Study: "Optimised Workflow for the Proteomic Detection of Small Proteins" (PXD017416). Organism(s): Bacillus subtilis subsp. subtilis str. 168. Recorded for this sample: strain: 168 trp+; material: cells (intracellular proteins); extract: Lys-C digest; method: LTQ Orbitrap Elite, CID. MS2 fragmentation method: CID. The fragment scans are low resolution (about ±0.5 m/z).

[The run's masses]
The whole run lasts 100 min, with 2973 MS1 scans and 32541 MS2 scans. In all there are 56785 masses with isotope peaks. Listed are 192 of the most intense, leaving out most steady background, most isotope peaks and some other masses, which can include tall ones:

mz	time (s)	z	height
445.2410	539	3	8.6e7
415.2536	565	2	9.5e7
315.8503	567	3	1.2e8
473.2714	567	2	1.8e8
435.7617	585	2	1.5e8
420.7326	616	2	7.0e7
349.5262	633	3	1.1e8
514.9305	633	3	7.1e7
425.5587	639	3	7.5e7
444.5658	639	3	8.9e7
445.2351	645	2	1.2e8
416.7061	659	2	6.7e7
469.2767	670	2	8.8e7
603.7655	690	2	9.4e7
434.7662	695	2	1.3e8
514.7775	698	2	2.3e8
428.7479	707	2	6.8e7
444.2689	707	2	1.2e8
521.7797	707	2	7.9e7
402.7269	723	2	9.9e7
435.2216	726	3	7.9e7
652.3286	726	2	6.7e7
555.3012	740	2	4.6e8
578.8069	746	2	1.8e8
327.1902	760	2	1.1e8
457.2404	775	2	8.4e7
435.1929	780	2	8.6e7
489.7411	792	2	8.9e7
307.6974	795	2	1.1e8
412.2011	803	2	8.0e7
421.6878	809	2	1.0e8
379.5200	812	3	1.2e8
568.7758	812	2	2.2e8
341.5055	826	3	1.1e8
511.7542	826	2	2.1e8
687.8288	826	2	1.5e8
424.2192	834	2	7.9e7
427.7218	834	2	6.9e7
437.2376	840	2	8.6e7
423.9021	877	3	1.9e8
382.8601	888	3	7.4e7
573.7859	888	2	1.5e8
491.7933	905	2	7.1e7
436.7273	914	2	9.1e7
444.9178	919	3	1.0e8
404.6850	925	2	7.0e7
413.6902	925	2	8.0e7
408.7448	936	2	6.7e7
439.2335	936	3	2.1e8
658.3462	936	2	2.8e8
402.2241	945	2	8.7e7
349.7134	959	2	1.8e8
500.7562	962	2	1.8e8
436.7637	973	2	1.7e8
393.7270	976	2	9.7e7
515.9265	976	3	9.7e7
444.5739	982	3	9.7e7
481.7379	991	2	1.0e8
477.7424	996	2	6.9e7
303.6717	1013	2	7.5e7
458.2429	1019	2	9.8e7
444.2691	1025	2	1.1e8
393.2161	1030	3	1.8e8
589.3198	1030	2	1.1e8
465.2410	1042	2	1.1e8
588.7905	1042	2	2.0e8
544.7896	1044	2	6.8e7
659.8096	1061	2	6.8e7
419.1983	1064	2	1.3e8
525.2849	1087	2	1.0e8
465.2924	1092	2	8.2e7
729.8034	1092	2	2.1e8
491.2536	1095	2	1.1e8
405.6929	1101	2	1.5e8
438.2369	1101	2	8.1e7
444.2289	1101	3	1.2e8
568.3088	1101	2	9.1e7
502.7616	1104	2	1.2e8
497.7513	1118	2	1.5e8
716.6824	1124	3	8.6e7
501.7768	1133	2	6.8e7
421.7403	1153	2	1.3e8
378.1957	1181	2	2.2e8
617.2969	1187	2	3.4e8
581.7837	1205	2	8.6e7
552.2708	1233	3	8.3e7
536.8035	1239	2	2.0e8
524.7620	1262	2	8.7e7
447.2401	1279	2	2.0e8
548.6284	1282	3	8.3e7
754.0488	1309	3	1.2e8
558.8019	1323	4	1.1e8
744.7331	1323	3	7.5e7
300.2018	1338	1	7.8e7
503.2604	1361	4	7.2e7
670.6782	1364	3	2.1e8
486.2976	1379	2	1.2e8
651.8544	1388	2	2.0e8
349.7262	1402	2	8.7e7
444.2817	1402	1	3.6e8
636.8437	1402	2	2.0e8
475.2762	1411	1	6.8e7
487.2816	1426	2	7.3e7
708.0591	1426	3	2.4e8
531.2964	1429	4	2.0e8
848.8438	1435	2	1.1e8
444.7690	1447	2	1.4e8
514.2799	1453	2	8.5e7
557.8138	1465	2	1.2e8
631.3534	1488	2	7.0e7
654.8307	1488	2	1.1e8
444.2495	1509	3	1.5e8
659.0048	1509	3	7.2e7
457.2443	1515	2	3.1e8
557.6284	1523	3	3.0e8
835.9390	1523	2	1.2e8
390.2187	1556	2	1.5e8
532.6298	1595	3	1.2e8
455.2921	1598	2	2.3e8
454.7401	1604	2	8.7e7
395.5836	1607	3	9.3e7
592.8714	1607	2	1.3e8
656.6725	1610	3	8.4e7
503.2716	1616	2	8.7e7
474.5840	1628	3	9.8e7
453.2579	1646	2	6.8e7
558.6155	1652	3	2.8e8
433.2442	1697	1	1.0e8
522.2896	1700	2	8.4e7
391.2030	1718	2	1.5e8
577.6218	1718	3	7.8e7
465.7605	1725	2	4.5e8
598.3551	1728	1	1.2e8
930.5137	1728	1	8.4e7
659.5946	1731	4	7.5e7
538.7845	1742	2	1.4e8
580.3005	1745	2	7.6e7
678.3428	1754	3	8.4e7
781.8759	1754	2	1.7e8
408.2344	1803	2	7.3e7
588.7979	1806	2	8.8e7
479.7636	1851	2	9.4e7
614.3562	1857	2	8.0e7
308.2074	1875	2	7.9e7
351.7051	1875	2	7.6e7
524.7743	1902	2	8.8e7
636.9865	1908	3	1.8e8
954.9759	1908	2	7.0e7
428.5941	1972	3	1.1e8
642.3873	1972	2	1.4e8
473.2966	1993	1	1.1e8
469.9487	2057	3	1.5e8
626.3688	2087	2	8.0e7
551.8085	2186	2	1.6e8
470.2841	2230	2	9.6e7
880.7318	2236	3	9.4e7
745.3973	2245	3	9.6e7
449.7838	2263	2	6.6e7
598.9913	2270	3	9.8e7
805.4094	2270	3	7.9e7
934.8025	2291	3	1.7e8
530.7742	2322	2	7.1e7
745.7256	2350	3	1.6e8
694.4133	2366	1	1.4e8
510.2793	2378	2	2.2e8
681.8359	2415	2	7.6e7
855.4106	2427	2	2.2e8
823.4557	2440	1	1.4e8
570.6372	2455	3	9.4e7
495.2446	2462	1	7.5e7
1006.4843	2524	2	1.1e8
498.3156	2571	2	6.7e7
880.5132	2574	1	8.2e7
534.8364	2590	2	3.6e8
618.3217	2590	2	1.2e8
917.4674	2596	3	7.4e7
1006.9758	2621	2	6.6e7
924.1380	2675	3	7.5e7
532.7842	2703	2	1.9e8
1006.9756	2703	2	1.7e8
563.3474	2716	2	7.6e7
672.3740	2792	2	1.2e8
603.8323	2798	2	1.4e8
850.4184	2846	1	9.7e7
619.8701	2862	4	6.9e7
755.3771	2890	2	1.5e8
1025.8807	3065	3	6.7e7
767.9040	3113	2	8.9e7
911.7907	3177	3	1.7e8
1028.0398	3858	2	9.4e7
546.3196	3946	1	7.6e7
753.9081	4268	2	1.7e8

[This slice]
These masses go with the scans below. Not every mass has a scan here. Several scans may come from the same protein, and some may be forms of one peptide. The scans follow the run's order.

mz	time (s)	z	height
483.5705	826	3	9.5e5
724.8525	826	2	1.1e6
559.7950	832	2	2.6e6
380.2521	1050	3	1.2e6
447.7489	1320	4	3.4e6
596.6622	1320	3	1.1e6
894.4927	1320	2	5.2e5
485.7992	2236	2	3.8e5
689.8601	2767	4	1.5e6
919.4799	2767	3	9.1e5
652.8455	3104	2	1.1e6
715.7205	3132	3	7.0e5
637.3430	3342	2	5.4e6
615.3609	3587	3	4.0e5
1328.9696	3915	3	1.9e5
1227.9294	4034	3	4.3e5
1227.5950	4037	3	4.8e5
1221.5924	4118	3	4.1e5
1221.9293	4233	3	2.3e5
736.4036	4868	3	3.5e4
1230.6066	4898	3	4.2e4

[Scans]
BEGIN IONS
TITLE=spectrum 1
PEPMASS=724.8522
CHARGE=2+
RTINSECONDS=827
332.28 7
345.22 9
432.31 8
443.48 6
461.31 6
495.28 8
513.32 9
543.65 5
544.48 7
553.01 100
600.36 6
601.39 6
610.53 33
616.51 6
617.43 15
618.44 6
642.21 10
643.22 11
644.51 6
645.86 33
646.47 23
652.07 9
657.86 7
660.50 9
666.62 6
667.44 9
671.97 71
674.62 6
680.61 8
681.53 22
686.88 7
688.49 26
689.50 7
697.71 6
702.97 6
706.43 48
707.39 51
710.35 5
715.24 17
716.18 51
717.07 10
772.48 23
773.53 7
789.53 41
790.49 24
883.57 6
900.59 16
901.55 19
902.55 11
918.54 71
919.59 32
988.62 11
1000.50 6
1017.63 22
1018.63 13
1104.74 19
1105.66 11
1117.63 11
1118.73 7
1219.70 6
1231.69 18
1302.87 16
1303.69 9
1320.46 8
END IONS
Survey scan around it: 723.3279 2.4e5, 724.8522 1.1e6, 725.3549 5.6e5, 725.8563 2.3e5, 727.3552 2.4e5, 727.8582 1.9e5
Fragment matches:
* 553.01 = y10 2+
* 918.54 = y8
* 716.18 = prec-H2O 2+
* 789.53 = y7
* 610.53 = y11 2+
* 645.86 = y12 2+
* 919.59 = y8 iso1
* 688.49 = y6
* 790.49 = y7 iso1
* 772.48 = y7-NH3
* 681.53 = y13 2+
* 1017.63 = y9
* 901.55 = y8-NH3
* 1104.74 = y10
* 1231.69 = b12
* 900.59 = y8-H2O
* 617.43 = y5
* 1018.63 = y9 iso1
* 1117.63 = b11
* 1105.66 = y10 iso1
* 902.55 = y8-NH3 iso1
* 988.62 = b10
* 652.07 = b13 2+
* 513.32 = b6-H2O
* 345.22 = b4
* 660.50 = b7
* 432.31 = b5
* 689.50 = y6 iso1
* 1118.73 = b11 iso1
* 773.53 = y7-NH3 iso1
* 332.28 = y3
* 618.44 = y5 iso1
* 1219.70 = y11
* 600.36 = y5-NH3
* 616.51 = b12 2+
* 461.31 = y4
Best match: SAADSVETARENAK (0.99)

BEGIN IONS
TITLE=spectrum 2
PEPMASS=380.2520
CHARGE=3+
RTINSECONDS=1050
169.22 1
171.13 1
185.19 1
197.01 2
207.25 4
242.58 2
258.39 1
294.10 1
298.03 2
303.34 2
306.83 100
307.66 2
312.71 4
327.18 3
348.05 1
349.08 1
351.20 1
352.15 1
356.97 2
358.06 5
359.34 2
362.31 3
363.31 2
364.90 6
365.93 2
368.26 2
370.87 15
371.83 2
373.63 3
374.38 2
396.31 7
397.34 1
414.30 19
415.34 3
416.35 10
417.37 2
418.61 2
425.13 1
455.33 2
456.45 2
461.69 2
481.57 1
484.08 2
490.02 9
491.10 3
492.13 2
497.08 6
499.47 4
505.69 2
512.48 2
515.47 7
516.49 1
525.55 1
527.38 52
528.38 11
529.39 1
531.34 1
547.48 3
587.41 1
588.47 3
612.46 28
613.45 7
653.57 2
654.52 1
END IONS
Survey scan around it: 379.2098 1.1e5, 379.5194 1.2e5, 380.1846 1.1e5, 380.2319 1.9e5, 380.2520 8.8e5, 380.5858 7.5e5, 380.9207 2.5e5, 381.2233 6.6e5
Fragment matches:
* 306.83 = y5 2+
* 527.38 = b5
* 612.46 = y5
* 414.30 = b4
* 528.38 = b5 iso1
* 416.35 = y3
* 515.47 = y4
* 613.45 = y5 iso1
* 396.31 = b4-H2O
* 312.71 = b6 2+
* 415.34 = b4 iso1
* 327.18 = b3
* 362.31 = b7 2+
* 417.37 = y3 iso1
* 397.34 = b4-H2O iso1
* 516.49 = y4 iso1
Best match: RAVSIPVLRK (0.99)

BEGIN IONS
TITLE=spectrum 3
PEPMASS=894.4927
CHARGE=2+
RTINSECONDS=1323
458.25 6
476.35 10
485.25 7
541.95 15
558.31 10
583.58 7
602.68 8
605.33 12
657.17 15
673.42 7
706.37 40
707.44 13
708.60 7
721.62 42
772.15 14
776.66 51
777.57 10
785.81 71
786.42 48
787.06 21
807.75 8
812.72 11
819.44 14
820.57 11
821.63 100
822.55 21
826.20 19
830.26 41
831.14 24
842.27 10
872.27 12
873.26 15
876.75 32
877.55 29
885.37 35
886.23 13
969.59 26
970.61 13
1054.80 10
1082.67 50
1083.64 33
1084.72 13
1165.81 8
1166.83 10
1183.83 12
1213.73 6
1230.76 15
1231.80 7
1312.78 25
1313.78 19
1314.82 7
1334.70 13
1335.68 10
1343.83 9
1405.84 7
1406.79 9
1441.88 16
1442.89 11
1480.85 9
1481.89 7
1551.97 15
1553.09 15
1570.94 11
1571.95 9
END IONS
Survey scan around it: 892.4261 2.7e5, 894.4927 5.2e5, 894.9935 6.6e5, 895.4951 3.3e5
Fragment matches:
* 821.63 = b15 2+
* 776.66 = y14 2+
* 1082.67 = b10
* 721.62 = b13 2+
* 706.37 = y6
* 885.37 = prec-H2O 2+
* 1083.64 = b10 iso1
* 969.59 = b9
* 1312.78 = b12
* 1313.78 = b12 iso1
* 826.20 = y15 2+
* 1441.88 = b13
* 541.95 = b10 2+
* 1551.97 = y14
* 1553.09 = y14 iso1
* 1230.76 = y11
* 819.44 = y7
* 970.61 = b9 iso1
* 707.44 = y6 iso1
* 1183.83 = b11
* 605.33 = y5
* 1442.89 = b13 iso1
* 1570.94 = b14
* 476.35 = y4
* 558.31 = b5
* 1480.85 = y13
* 1571.95 = b14 iso1
* 1343.83 = y12
* 1165.81 = b11-H2O
* 1231.80 = y11 iso1
* 1481.89 = y13 iso1
* 583.58 = b11-H2O 2+
* 485.25 = b9 2+
* 1213.73 = y11-NH3
* 458.25 = y4-H2O
Best match: HVAHLARLAITEEEAK (0.99)

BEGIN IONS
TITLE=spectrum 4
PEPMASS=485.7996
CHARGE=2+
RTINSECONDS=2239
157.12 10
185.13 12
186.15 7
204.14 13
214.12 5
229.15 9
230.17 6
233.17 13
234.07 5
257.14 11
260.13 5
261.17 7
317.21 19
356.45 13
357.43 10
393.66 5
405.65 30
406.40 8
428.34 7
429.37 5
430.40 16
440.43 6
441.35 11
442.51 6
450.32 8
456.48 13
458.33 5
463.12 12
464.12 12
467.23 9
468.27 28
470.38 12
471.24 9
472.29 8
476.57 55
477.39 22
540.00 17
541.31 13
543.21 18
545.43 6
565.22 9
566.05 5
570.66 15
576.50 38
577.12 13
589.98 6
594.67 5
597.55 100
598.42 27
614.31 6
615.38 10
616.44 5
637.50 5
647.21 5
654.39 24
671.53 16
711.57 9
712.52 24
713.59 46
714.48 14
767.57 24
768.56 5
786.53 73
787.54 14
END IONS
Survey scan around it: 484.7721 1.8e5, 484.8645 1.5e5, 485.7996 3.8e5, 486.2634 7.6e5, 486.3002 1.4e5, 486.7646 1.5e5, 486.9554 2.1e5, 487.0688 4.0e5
Fragment matches: no ion series assigned
Best match: unidentified

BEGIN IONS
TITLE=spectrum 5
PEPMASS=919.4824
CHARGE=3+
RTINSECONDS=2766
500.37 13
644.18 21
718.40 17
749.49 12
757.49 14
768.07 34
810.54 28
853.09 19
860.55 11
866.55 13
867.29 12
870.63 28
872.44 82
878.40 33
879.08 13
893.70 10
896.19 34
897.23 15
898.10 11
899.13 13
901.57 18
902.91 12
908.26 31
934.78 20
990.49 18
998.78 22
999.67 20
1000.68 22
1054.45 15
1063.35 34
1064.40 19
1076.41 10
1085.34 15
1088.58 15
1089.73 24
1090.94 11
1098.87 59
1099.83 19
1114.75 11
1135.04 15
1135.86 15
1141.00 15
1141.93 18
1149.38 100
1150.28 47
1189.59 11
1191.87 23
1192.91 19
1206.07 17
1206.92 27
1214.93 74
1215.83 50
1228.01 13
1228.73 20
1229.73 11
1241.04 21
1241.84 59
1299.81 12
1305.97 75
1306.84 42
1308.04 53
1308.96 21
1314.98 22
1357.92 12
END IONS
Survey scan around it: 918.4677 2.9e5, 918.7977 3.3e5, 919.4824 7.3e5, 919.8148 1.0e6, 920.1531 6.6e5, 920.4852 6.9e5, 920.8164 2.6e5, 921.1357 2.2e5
Fragment matches:
* 1149.38 = y19 2+
* 872.44 = y22 3+ or b9-NH3
* 1305.97 = b23 2+
* 1214.93 = y20 2+
* 1098.87 = y18 2+
* 1308.04 = y22 2+
* 896.19 = y23 3+
* 1063.35 = y17 2+
* 878.40 = y14 2+
* 870.63 = y7
* 1191.87 = b21 2+
* 1000.68 = b18 2+
* 998.78 = y16 2+
* 1241.04 = b22 2+
* 644.18 = b12 2+ or y5
* 1228.73 = y10
* 934.78 = y15 2+
* 1135.04 = b20 2+
* 757.49 = y6
* 500.37 = y8 2+
* 1357.92 = y11
* 1114.75 = y9
* 1229.73 = y10 iso1
Best match: AAGEMTAEQLRQIENDEIIRIVEK (0.99)

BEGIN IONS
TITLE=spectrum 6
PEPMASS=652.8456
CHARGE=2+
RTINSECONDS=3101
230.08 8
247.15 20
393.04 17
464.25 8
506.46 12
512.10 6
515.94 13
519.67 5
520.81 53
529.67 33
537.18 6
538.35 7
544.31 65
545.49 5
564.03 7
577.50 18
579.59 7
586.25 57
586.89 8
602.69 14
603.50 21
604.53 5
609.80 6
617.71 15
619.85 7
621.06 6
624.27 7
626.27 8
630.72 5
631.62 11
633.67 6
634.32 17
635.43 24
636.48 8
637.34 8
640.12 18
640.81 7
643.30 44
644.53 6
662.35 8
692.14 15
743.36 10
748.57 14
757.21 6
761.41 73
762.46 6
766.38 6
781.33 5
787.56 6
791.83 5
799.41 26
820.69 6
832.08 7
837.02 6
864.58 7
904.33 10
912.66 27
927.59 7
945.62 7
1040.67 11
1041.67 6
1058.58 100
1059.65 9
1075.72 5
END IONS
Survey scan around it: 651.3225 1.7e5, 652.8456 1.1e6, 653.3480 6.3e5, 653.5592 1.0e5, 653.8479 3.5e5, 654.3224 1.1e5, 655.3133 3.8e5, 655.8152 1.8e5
Fragment matches:
* 1058.58 = b9
* 761.41 = b6
* 544.31 = y5
* 586.25 = b10 2+
* 643.30 = y6
* 529.67 = b9 2+ or y9-H2O 2+
* 912.66 = y8
* 799.41 = y7
* 247.15 = y2
* 634.32 = a5
* 393.04 = b3
* 506.46 = b4
* 1040.67 = b9-H2O
* 743.36 = b6-H2O
* 1059.65 = b9 iso1
* 230.08 = b2
* 662.35 = b5
* 927.59 = b8-H2O
* 538.35 = y9 2+
* 945.62 = b8
* 762.46 = b6 iso1
* 781.33 = y7-H2O
* 545.49 = y5 iso1
* 1075.72 = y9
Best match: (cam)-DGYIRVPSILD (0.65) or D(cam)GYIRVPSILD (0.05)

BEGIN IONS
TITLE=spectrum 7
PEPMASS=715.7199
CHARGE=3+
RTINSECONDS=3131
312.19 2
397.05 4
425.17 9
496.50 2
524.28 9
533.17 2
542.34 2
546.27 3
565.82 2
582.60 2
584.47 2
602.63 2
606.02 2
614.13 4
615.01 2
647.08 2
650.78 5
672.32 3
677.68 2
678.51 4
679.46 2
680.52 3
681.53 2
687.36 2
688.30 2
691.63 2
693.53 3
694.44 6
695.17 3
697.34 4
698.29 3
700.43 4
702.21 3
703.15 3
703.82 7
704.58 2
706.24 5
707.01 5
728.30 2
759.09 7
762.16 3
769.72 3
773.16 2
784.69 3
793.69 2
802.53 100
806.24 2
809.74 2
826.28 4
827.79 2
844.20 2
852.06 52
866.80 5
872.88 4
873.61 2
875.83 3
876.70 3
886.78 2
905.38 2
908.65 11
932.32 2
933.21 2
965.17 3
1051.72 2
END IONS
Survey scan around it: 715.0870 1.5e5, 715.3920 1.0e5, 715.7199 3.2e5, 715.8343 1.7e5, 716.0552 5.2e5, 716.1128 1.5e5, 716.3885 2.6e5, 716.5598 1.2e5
Fragment matches:
* 802.53 = y15 2+
* 852.06 = y16 2+
* 908.65 = y17 2+
* 524.28 = b5-H2O
* 425.17 = b4-H2O
* 759.09 = y14 2+
* 694.44 = y13 2+
* 965.17 = y18 2+
* 565.82 = y10 2+
Best match: ESLLVSESGIGSLEHLTFVK (0.99)

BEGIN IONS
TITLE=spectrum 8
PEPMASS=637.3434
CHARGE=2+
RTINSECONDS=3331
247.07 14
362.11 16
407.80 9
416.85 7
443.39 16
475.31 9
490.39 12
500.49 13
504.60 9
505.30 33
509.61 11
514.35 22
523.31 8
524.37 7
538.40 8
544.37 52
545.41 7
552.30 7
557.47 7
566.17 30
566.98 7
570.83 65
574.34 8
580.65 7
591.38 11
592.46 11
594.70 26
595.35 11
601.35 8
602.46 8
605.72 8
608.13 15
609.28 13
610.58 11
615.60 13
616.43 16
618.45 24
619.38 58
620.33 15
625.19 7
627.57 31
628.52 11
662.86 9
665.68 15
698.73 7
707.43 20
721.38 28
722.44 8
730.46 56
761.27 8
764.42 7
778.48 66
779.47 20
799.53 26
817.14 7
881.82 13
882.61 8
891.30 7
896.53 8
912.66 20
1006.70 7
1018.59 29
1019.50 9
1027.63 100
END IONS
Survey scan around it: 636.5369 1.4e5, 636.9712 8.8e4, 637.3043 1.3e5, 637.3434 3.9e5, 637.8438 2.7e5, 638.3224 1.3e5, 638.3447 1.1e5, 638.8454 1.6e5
Fragment matches:
* 1027.63 = b9
* 570.83 = b10 2+
* 730.46 = b6
* 544.37 = y5
* 799.53 = y7
* 514.35 = b9 2+
* 912.66 = y8
* 362.11 = b3
* 247.07 = y2
* 475.31 = b4
* 538.40 = y9 2+
* 896.53 = b8-H2O
* 545.41 = y5 iso1
Best match: (+26)-DGYIRVPSILD (0.85)

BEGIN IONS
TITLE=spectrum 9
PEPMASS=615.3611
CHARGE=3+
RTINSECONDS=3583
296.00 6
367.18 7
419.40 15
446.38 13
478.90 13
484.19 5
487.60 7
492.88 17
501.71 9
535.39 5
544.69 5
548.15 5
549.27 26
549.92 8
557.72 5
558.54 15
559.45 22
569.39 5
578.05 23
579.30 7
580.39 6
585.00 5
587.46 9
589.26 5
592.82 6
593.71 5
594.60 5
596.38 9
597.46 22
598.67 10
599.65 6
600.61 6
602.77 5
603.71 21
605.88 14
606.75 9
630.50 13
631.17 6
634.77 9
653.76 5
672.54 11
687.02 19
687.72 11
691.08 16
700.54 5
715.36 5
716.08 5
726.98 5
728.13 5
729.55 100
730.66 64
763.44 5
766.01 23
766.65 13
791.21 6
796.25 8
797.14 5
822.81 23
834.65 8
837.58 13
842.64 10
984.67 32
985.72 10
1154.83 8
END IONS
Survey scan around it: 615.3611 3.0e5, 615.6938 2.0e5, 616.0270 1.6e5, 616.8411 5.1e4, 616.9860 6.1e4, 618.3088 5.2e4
Fragment matches:
* 729.55 = y7
* 984.67 = b9-H2O
* 578.05 = b11-H2O 2+
* 822.81 = y15 2+
* 766.01 = y14 2+
* 559.45 = y5
* 687.02 = y12 2+
* 492.88 = b9-H2O 2+
* 691.08 = b13-H2O 2+
* 419.40 = b8-H2O 2+
* 558.54 = b10 2+
* 837.58 = b8-H2O
* 446.38 = y4
* 630.50 = y11 2+
* 672.54 = y6
* 842.64 = y8
* 985.72 = b9-H2O iso1
* 501.71 = b9 2+
Best match: EALASLNRFIGLIAEVK (0.99)

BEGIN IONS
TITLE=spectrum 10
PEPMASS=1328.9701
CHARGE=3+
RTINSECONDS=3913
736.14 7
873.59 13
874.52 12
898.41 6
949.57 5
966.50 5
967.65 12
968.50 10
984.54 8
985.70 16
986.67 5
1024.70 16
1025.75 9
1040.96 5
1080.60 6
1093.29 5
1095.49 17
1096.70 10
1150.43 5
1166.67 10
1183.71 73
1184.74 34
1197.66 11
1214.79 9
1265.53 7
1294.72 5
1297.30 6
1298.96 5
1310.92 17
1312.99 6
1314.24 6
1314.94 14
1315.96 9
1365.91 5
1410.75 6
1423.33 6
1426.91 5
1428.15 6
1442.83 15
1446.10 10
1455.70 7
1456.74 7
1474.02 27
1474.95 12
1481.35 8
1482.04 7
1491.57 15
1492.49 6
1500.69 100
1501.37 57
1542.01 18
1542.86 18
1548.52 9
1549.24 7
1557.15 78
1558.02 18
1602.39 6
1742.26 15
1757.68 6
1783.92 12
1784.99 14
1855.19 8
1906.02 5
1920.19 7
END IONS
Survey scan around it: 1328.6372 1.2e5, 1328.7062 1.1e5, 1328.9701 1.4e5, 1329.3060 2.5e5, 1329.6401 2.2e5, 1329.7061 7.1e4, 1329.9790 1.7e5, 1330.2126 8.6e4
Fragment matches:
* 1500.69 = y29 2+
* 1557.15 = y30 2+
* 1310.92 = b26 2+ or a14
* 1095.49 = y10
* 1024.70 = y9
* 1491.57 = y29-H2O 2+
* 1442.83 = y28-H2O 2+
* 873.59 = b9
* 967.65 = y8
* 1166.67 = y11
* 1446.10 = b29 2+
* 1025.75 = y9 iso1
* 1481.35 = b30 2+
* 1920.19 = b38 2+
* 1423.33 = y27 2+
* 1294.72 = y12
* 949.57 = y8-H2O
Best match: GTNVTVN(deam)SVLPGPTWTEGVASYMEGAAQAAGQDTDTFIK (0.20) or GTN(deam)VTVNSVLPGPTWTEGVASYMEGAAQAAGQDTDTFIK (0.20)

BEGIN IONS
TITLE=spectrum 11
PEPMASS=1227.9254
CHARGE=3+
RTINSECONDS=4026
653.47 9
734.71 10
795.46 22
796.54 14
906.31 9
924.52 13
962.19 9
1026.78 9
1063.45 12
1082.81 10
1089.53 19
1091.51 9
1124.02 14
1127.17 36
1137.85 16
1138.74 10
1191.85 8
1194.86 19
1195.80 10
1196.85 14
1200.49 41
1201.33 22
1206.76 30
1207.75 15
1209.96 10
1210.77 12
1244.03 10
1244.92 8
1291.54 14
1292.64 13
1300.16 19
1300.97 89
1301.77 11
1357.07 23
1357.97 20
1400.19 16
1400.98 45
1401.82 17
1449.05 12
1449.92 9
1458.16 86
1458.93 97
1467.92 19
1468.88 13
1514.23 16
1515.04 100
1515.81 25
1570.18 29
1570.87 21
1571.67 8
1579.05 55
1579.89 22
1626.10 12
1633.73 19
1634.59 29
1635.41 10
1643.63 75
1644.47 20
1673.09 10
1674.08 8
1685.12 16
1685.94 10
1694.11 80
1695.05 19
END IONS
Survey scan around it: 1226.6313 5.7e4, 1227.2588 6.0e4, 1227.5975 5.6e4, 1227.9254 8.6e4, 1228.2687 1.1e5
Fragment matches:
* 1515.04 = y27 2+
* 1300.97 = y23 2+
* 1458.16 = y26 2+
* 1694.11 = y30 2+
* 1643.63 = y29 2+
* 1579.05 = y28 2+
* 1400.98 = y25 2+
* 1200.49 = y21 2+
* 1127.17 = y20 2+
* 1357.07 = y24 2+
* 795.46 = y7
* 1467.92 = y13
* 796.54 = y7 iso1
* 1468.88 = y13 iso1
* 924.52 = y8
* 1063.45 = b9-H2O
* 1244.03 = y22 2+
* 1091.51 = y19 2+
Best match: M(ox)FTEQLDSIISFAEELN(deam)EVNTDNVEPTTHVLK as its M+1 isotope (0.90)

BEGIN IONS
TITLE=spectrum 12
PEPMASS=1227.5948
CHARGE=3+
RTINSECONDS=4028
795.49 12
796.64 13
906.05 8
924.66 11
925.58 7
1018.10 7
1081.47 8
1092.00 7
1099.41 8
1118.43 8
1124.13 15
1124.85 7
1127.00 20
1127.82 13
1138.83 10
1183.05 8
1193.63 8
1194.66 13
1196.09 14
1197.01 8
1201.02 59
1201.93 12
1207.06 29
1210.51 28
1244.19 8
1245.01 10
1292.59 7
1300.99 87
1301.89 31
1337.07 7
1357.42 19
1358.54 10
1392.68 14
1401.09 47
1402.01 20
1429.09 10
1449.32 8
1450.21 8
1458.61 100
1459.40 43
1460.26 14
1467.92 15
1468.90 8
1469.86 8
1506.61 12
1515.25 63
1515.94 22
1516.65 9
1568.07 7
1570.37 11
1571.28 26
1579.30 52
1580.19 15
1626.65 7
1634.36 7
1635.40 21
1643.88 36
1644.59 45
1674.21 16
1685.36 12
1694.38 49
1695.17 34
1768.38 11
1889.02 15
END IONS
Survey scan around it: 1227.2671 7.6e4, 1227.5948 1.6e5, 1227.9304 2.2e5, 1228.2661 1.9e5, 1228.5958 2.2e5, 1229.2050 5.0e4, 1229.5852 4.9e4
Fragment matches:
* 1458.61 = y26 2+
* 1300.99 = y23 2+
* 1515.25 = y27 2+
* 1201.02 = y21 2+
* 1401.09 = y25 2+
* 1127.00 = y20 2+
* 1357.42 = y24 2+
* 1194.66 = b10
* 795.49 = y7
* 924.66 = y8
* 1138.83 = y10
* 906.05 = y16 2+
* 1449.32 = y26-H2O 2+
* 1244.19 = y22 2+
* 1081.47 = b9
* 1092.00 = y19 2+
* 1634.36 = y29-H2O 2+
* 925.58 = y8 iso1
* 1018.10 = y18-H2O 2+
Best match: M(ox)FTEQLDSIISFAEELNEVNTDN(deam)VEPTTHVLK (0.35) or M(ox)FTEQLDSIISFAEELN(deam)EVNTDNVEPTTHVLK (0.25) or M(ox)FTEQLDSIISFAEELNEVN(deam)TDNVEPTTHVLK (0.20)

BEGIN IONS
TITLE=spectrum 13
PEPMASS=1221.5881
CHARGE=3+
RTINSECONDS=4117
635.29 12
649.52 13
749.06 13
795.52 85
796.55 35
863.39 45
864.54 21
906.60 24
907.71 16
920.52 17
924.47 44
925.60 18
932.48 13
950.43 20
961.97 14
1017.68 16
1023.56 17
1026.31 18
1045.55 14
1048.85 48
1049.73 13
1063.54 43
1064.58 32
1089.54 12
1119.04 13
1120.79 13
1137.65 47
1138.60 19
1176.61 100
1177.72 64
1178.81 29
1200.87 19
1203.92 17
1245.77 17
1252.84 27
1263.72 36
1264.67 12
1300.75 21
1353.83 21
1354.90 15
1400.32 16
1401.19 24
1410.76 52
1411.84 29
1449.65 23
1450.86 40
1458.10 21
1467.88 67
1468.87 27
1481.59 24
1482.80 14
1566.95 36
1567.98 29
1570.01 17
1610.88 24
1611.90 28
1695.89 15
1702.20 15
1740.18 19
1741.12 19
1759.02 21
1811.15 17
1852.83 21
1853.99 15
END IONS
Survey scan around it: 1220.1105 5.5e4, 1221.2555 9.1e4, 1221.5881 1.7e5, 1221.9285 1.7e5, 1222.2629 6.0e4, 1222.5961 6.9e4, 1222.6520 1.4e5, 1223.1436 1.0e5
Fragment matches:
* 795.52 = y7
* 1467.88 = y13
* 1048.85 = b18 2+
* 1137.65 = y10
* 924.47 = y8
* 1450.86 = y13-NH3
* 1566.95 = y14
* 1263.72 = b22 2+
* 796.55 = y7 iso1
* 1567.98 = y14 iso1
* 1611.90 = b14
* 1468.87 = y13 iso1
* 1252.84 = y11
* 906.60 = y8-H2O
* 1458.10 = y26 2+
* 1353.83 = y12
* 1138.60 = y10 iso1
* 925.60 = y8 iso1
* 1023.56 = y9
* 1570.01 = y28 2+
* 907.71 = y8-H2O iso1
* 1400.32 = y25 2+
* 1354.90 = y12 iso1
* 1695.89 = y15
* 961.97 = y17 2+
* 1120.79 = y10-NH3
Best match: M(ox)FTEQ(-nh3)LDSIISFAEELNEVNTDNVEPTTHVLK (0.65)

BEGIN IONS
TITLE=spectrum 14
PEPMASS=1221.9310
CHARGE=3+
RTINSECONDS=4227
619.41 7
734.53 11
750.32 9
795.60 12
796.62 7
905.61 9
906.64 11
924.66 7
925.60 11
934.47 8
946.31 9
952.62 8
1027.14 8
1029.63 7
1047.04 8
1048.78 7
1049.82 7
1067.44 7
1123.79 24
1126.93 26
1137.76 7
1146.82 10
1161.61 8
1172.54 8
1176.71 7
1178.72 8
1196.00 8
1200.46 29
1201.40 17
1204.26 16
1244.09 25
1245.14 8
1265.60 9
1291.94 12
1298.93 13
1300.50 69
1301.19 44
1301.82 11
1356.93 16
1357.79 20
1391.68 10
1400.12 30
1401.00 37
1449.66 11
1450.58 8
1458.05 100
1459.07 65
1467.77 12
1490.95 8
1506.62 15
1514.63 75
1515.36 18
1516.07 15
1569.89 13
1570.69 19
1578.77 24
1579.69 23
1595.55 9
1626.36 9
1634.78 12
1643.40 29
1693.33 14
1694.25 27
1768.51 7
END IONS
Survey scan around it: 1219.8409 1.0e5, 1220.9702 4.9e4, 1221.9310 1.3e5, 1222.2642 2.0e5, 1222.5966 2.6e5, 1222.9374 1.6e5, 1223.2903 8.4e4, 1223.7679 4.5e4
Fragment matches:
* 1458.05 = y26 2+
* 1514.63 = y27 2+
* 1300.50 = y23 2+
* 1400.12 = y25 2+
* 1200.46 = y21 2+
* 1126.93 = y20 2+
* 1244.09 = y22 2+
* 1578.77 = y28 2+
* 1356.93 = y24 2+
* 1693.33 = y30 2+
* 1467.77 = y13
* 795.60 = y7
* 734.53 = y13 2+
* 905.61 = y16 2+
* 750.32 = b6
* 1265.60 = b11
* 1161.61 = b10-NH3
* 1178.72 = b10
* 934.47 = b8-H2O
* 952.62 = b8
* 1137.76 = y10
* 924.66 = y8
* 619.41 = b5-H2O
* 796.62 = y7 iso1
Best match: MFTEQLDSIISFAEELNEVNTDNVEPTTHVLK (0.90)

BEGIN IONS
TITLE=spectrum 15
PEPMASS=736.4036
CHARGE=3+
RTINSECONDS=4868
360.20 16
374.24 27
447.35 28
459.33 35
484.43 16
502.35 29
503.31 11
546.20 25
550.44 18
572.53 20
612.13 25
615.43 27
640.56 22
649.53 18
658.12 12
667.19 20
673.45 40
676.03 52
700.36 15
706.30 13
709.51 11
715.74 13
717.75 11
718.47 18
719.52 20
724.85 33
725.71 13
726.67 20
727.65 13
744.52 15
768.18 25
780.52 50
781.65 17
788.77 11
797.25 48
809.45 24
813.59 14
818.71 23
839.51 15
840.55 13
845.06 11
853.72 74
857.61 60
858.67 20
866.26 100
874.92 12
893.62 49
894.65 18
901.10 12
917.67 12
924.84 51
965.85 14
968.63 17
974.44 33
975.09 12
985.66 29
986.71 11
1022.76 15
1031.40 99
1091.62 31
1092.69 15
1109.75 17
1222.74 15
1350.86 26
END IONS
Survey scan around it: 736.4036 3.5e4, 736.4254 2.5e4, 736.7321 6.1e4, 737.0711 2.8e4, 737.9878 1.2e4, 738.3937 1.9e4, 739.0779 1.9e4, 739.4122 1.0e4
Fragment matches:
* 1031.40 = b18 2+
* 853.72 = b15 2+
* 857.61 = y7
* 676.03 = b12 2+
* 797.25 = b14 2+
* 974.44 = b17 2+
* 724.85 = y12 2+
* 985.66 = y8
* 502.35 = y4
* 615.43 = y5
* 612.13 = b11 2+
* 858.67 = y7 iso1
* 968.63 = y8-NH3
* 1222.74 = b11
* 839.51 = y7-H2O
* 901.10 = b16-H2O 2+
* 503.31 = y4 iso1
* 986.71 = y8 iso1
Best match: DKENATTADYLKELLIQ(deam)IK (0.85)

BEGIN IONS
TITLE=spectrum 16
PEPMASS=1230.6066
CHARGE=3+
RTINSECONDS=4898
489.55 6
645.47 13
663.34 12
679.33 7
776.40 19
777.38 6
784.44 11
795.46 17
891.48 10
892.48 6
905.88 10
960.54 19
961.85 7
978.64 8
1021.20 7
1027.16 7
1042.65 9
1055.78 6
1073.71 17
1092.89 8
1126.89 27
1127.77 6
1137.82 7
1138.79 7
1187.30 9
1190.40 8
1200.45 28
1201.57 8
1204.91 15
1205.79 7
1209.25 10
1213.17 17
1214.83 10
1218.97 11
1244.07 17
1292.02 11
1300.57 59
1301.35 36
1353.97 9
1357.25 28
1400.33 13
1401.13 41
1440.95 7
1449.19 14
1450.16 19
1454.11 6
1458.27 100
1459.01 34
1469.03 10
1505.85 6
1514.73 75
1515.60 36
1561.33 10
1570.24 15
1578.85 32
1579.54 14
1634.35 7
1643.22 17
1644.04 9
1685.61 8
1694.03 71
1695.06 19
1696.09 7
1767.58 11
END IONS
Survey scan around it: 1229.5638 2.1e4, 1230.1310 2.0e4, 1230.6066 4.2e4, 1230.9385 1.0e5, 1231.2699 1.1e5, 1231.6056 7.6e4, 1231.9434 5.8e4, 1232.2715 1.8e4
Fragment matches:
* 1514.73 = y27 2+
* 1300.57 = y23 2+
* 1200.45 = y21 2+
* 1126.89 = y20 2+
* 960.54 = b8-H2O
* 776.40 = b6
* 1244.07 = y22 2+
* 1643.22 = y29 2+
* 795.46 = y7
* 1400.33 = y25 2+
* 663.34 = b5
* 905.88 = y16 2+
* 891.48 = b7
* 1353.97 = y12
* 978.64 = b8
* 961.85 = y17 2+
* 1137.82 = y10
* 892.48 = b7 iso1
* 777.38 = b6 iso1
Best match: (+26)-MFTEQLDSIISFAEELNEVNTDNVEPTTHVLK (0.40)

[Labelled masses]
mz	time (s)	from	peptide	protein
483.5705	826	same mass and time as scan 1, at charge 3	SAADSVETARENAK	purT
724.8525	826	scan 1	SAADSVETARENAK	purT
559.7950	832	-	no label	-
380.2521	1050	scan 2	RAVSIPVLRK	trpC
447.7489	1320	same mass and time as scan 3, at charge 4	HVAHLARLAITEEEAK	gatC
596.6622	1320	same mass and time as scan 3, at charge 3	HVAHLARLAITEEEAK	gatC
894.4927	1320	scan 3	HVAHLARLAITEEEAK	gatC
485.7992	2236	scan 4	no label	-
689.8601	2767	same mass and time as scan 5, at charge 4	AAGEMTAEQLRQIENDEIIRIVEK	yxjG
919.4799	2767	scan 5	AAGEMTAEQLRQIENDEIIRIVEK	yxjG
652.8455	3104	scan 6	(cam)-DGYIRVPSILD (uncertain)	gatC, if the peptide is right
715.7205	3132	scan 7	ESLLVSESGIGSLEHLTFVK	trpC
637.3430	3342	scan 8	(+26)-DGYIRVPSILD	gatC
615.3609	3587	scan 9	EALASLNRFIGLIAEVK	trpC
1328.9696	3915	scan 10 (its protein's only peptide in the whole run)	GTNVTVN(deam)SVLPGPTWTEGVASYMEGAAQAAGQDTDTFIK (only a guess)	yvrD, if the peptide is right (rests on one peptide)
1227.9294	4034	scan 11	M(ox)FTEQLDSIISFAEELN(deam)EVNTDNVEPTTHVLK as its M+1 isotope	gatC
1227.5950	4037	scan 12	M(ox)FTEQLDSIISFAEELNEVNTDN(deam)VEPTTHVLK (only a guess)	gatC, if the peptide is right
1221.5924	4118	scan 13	M(ox)FTEQ(-nh3)LDSIISFAEELNEVNTDNVEPTTHVLK (uncertain)	gatC, if the peptide is right
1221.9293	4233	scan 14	MFTEQLDSIISFAEELNEVNTDNVEPTTHVLK	gatC
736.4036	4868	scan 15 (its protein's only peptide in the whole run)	DKENATTADYLKELLIQ(deam)IK	yomK (rests on one peptide)
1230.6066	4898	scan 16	(+26)-MFTEQLDSIISFAEELNEVNTDNVEPTTHVLK (only a guess)	gatC, if the peptide is right

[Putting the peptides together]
- Scans 2, 7 and 9: 3 peptides of Indole-3-glycerol phosphate synthase (trpC, A3F3G7). These scans cover residues 31-47, 98-107 and 202-221 of its 250 residues.
- Scans 3, 8, 11 and 14: 3 peptides of Glutamyl-tRNA(Gln) amidotransferase subunit C (gatC, O06492). These scans cover residues 11-58 and 86-96 of its 96 residues. Scans 6, 12, 13 and 16 may belong here too.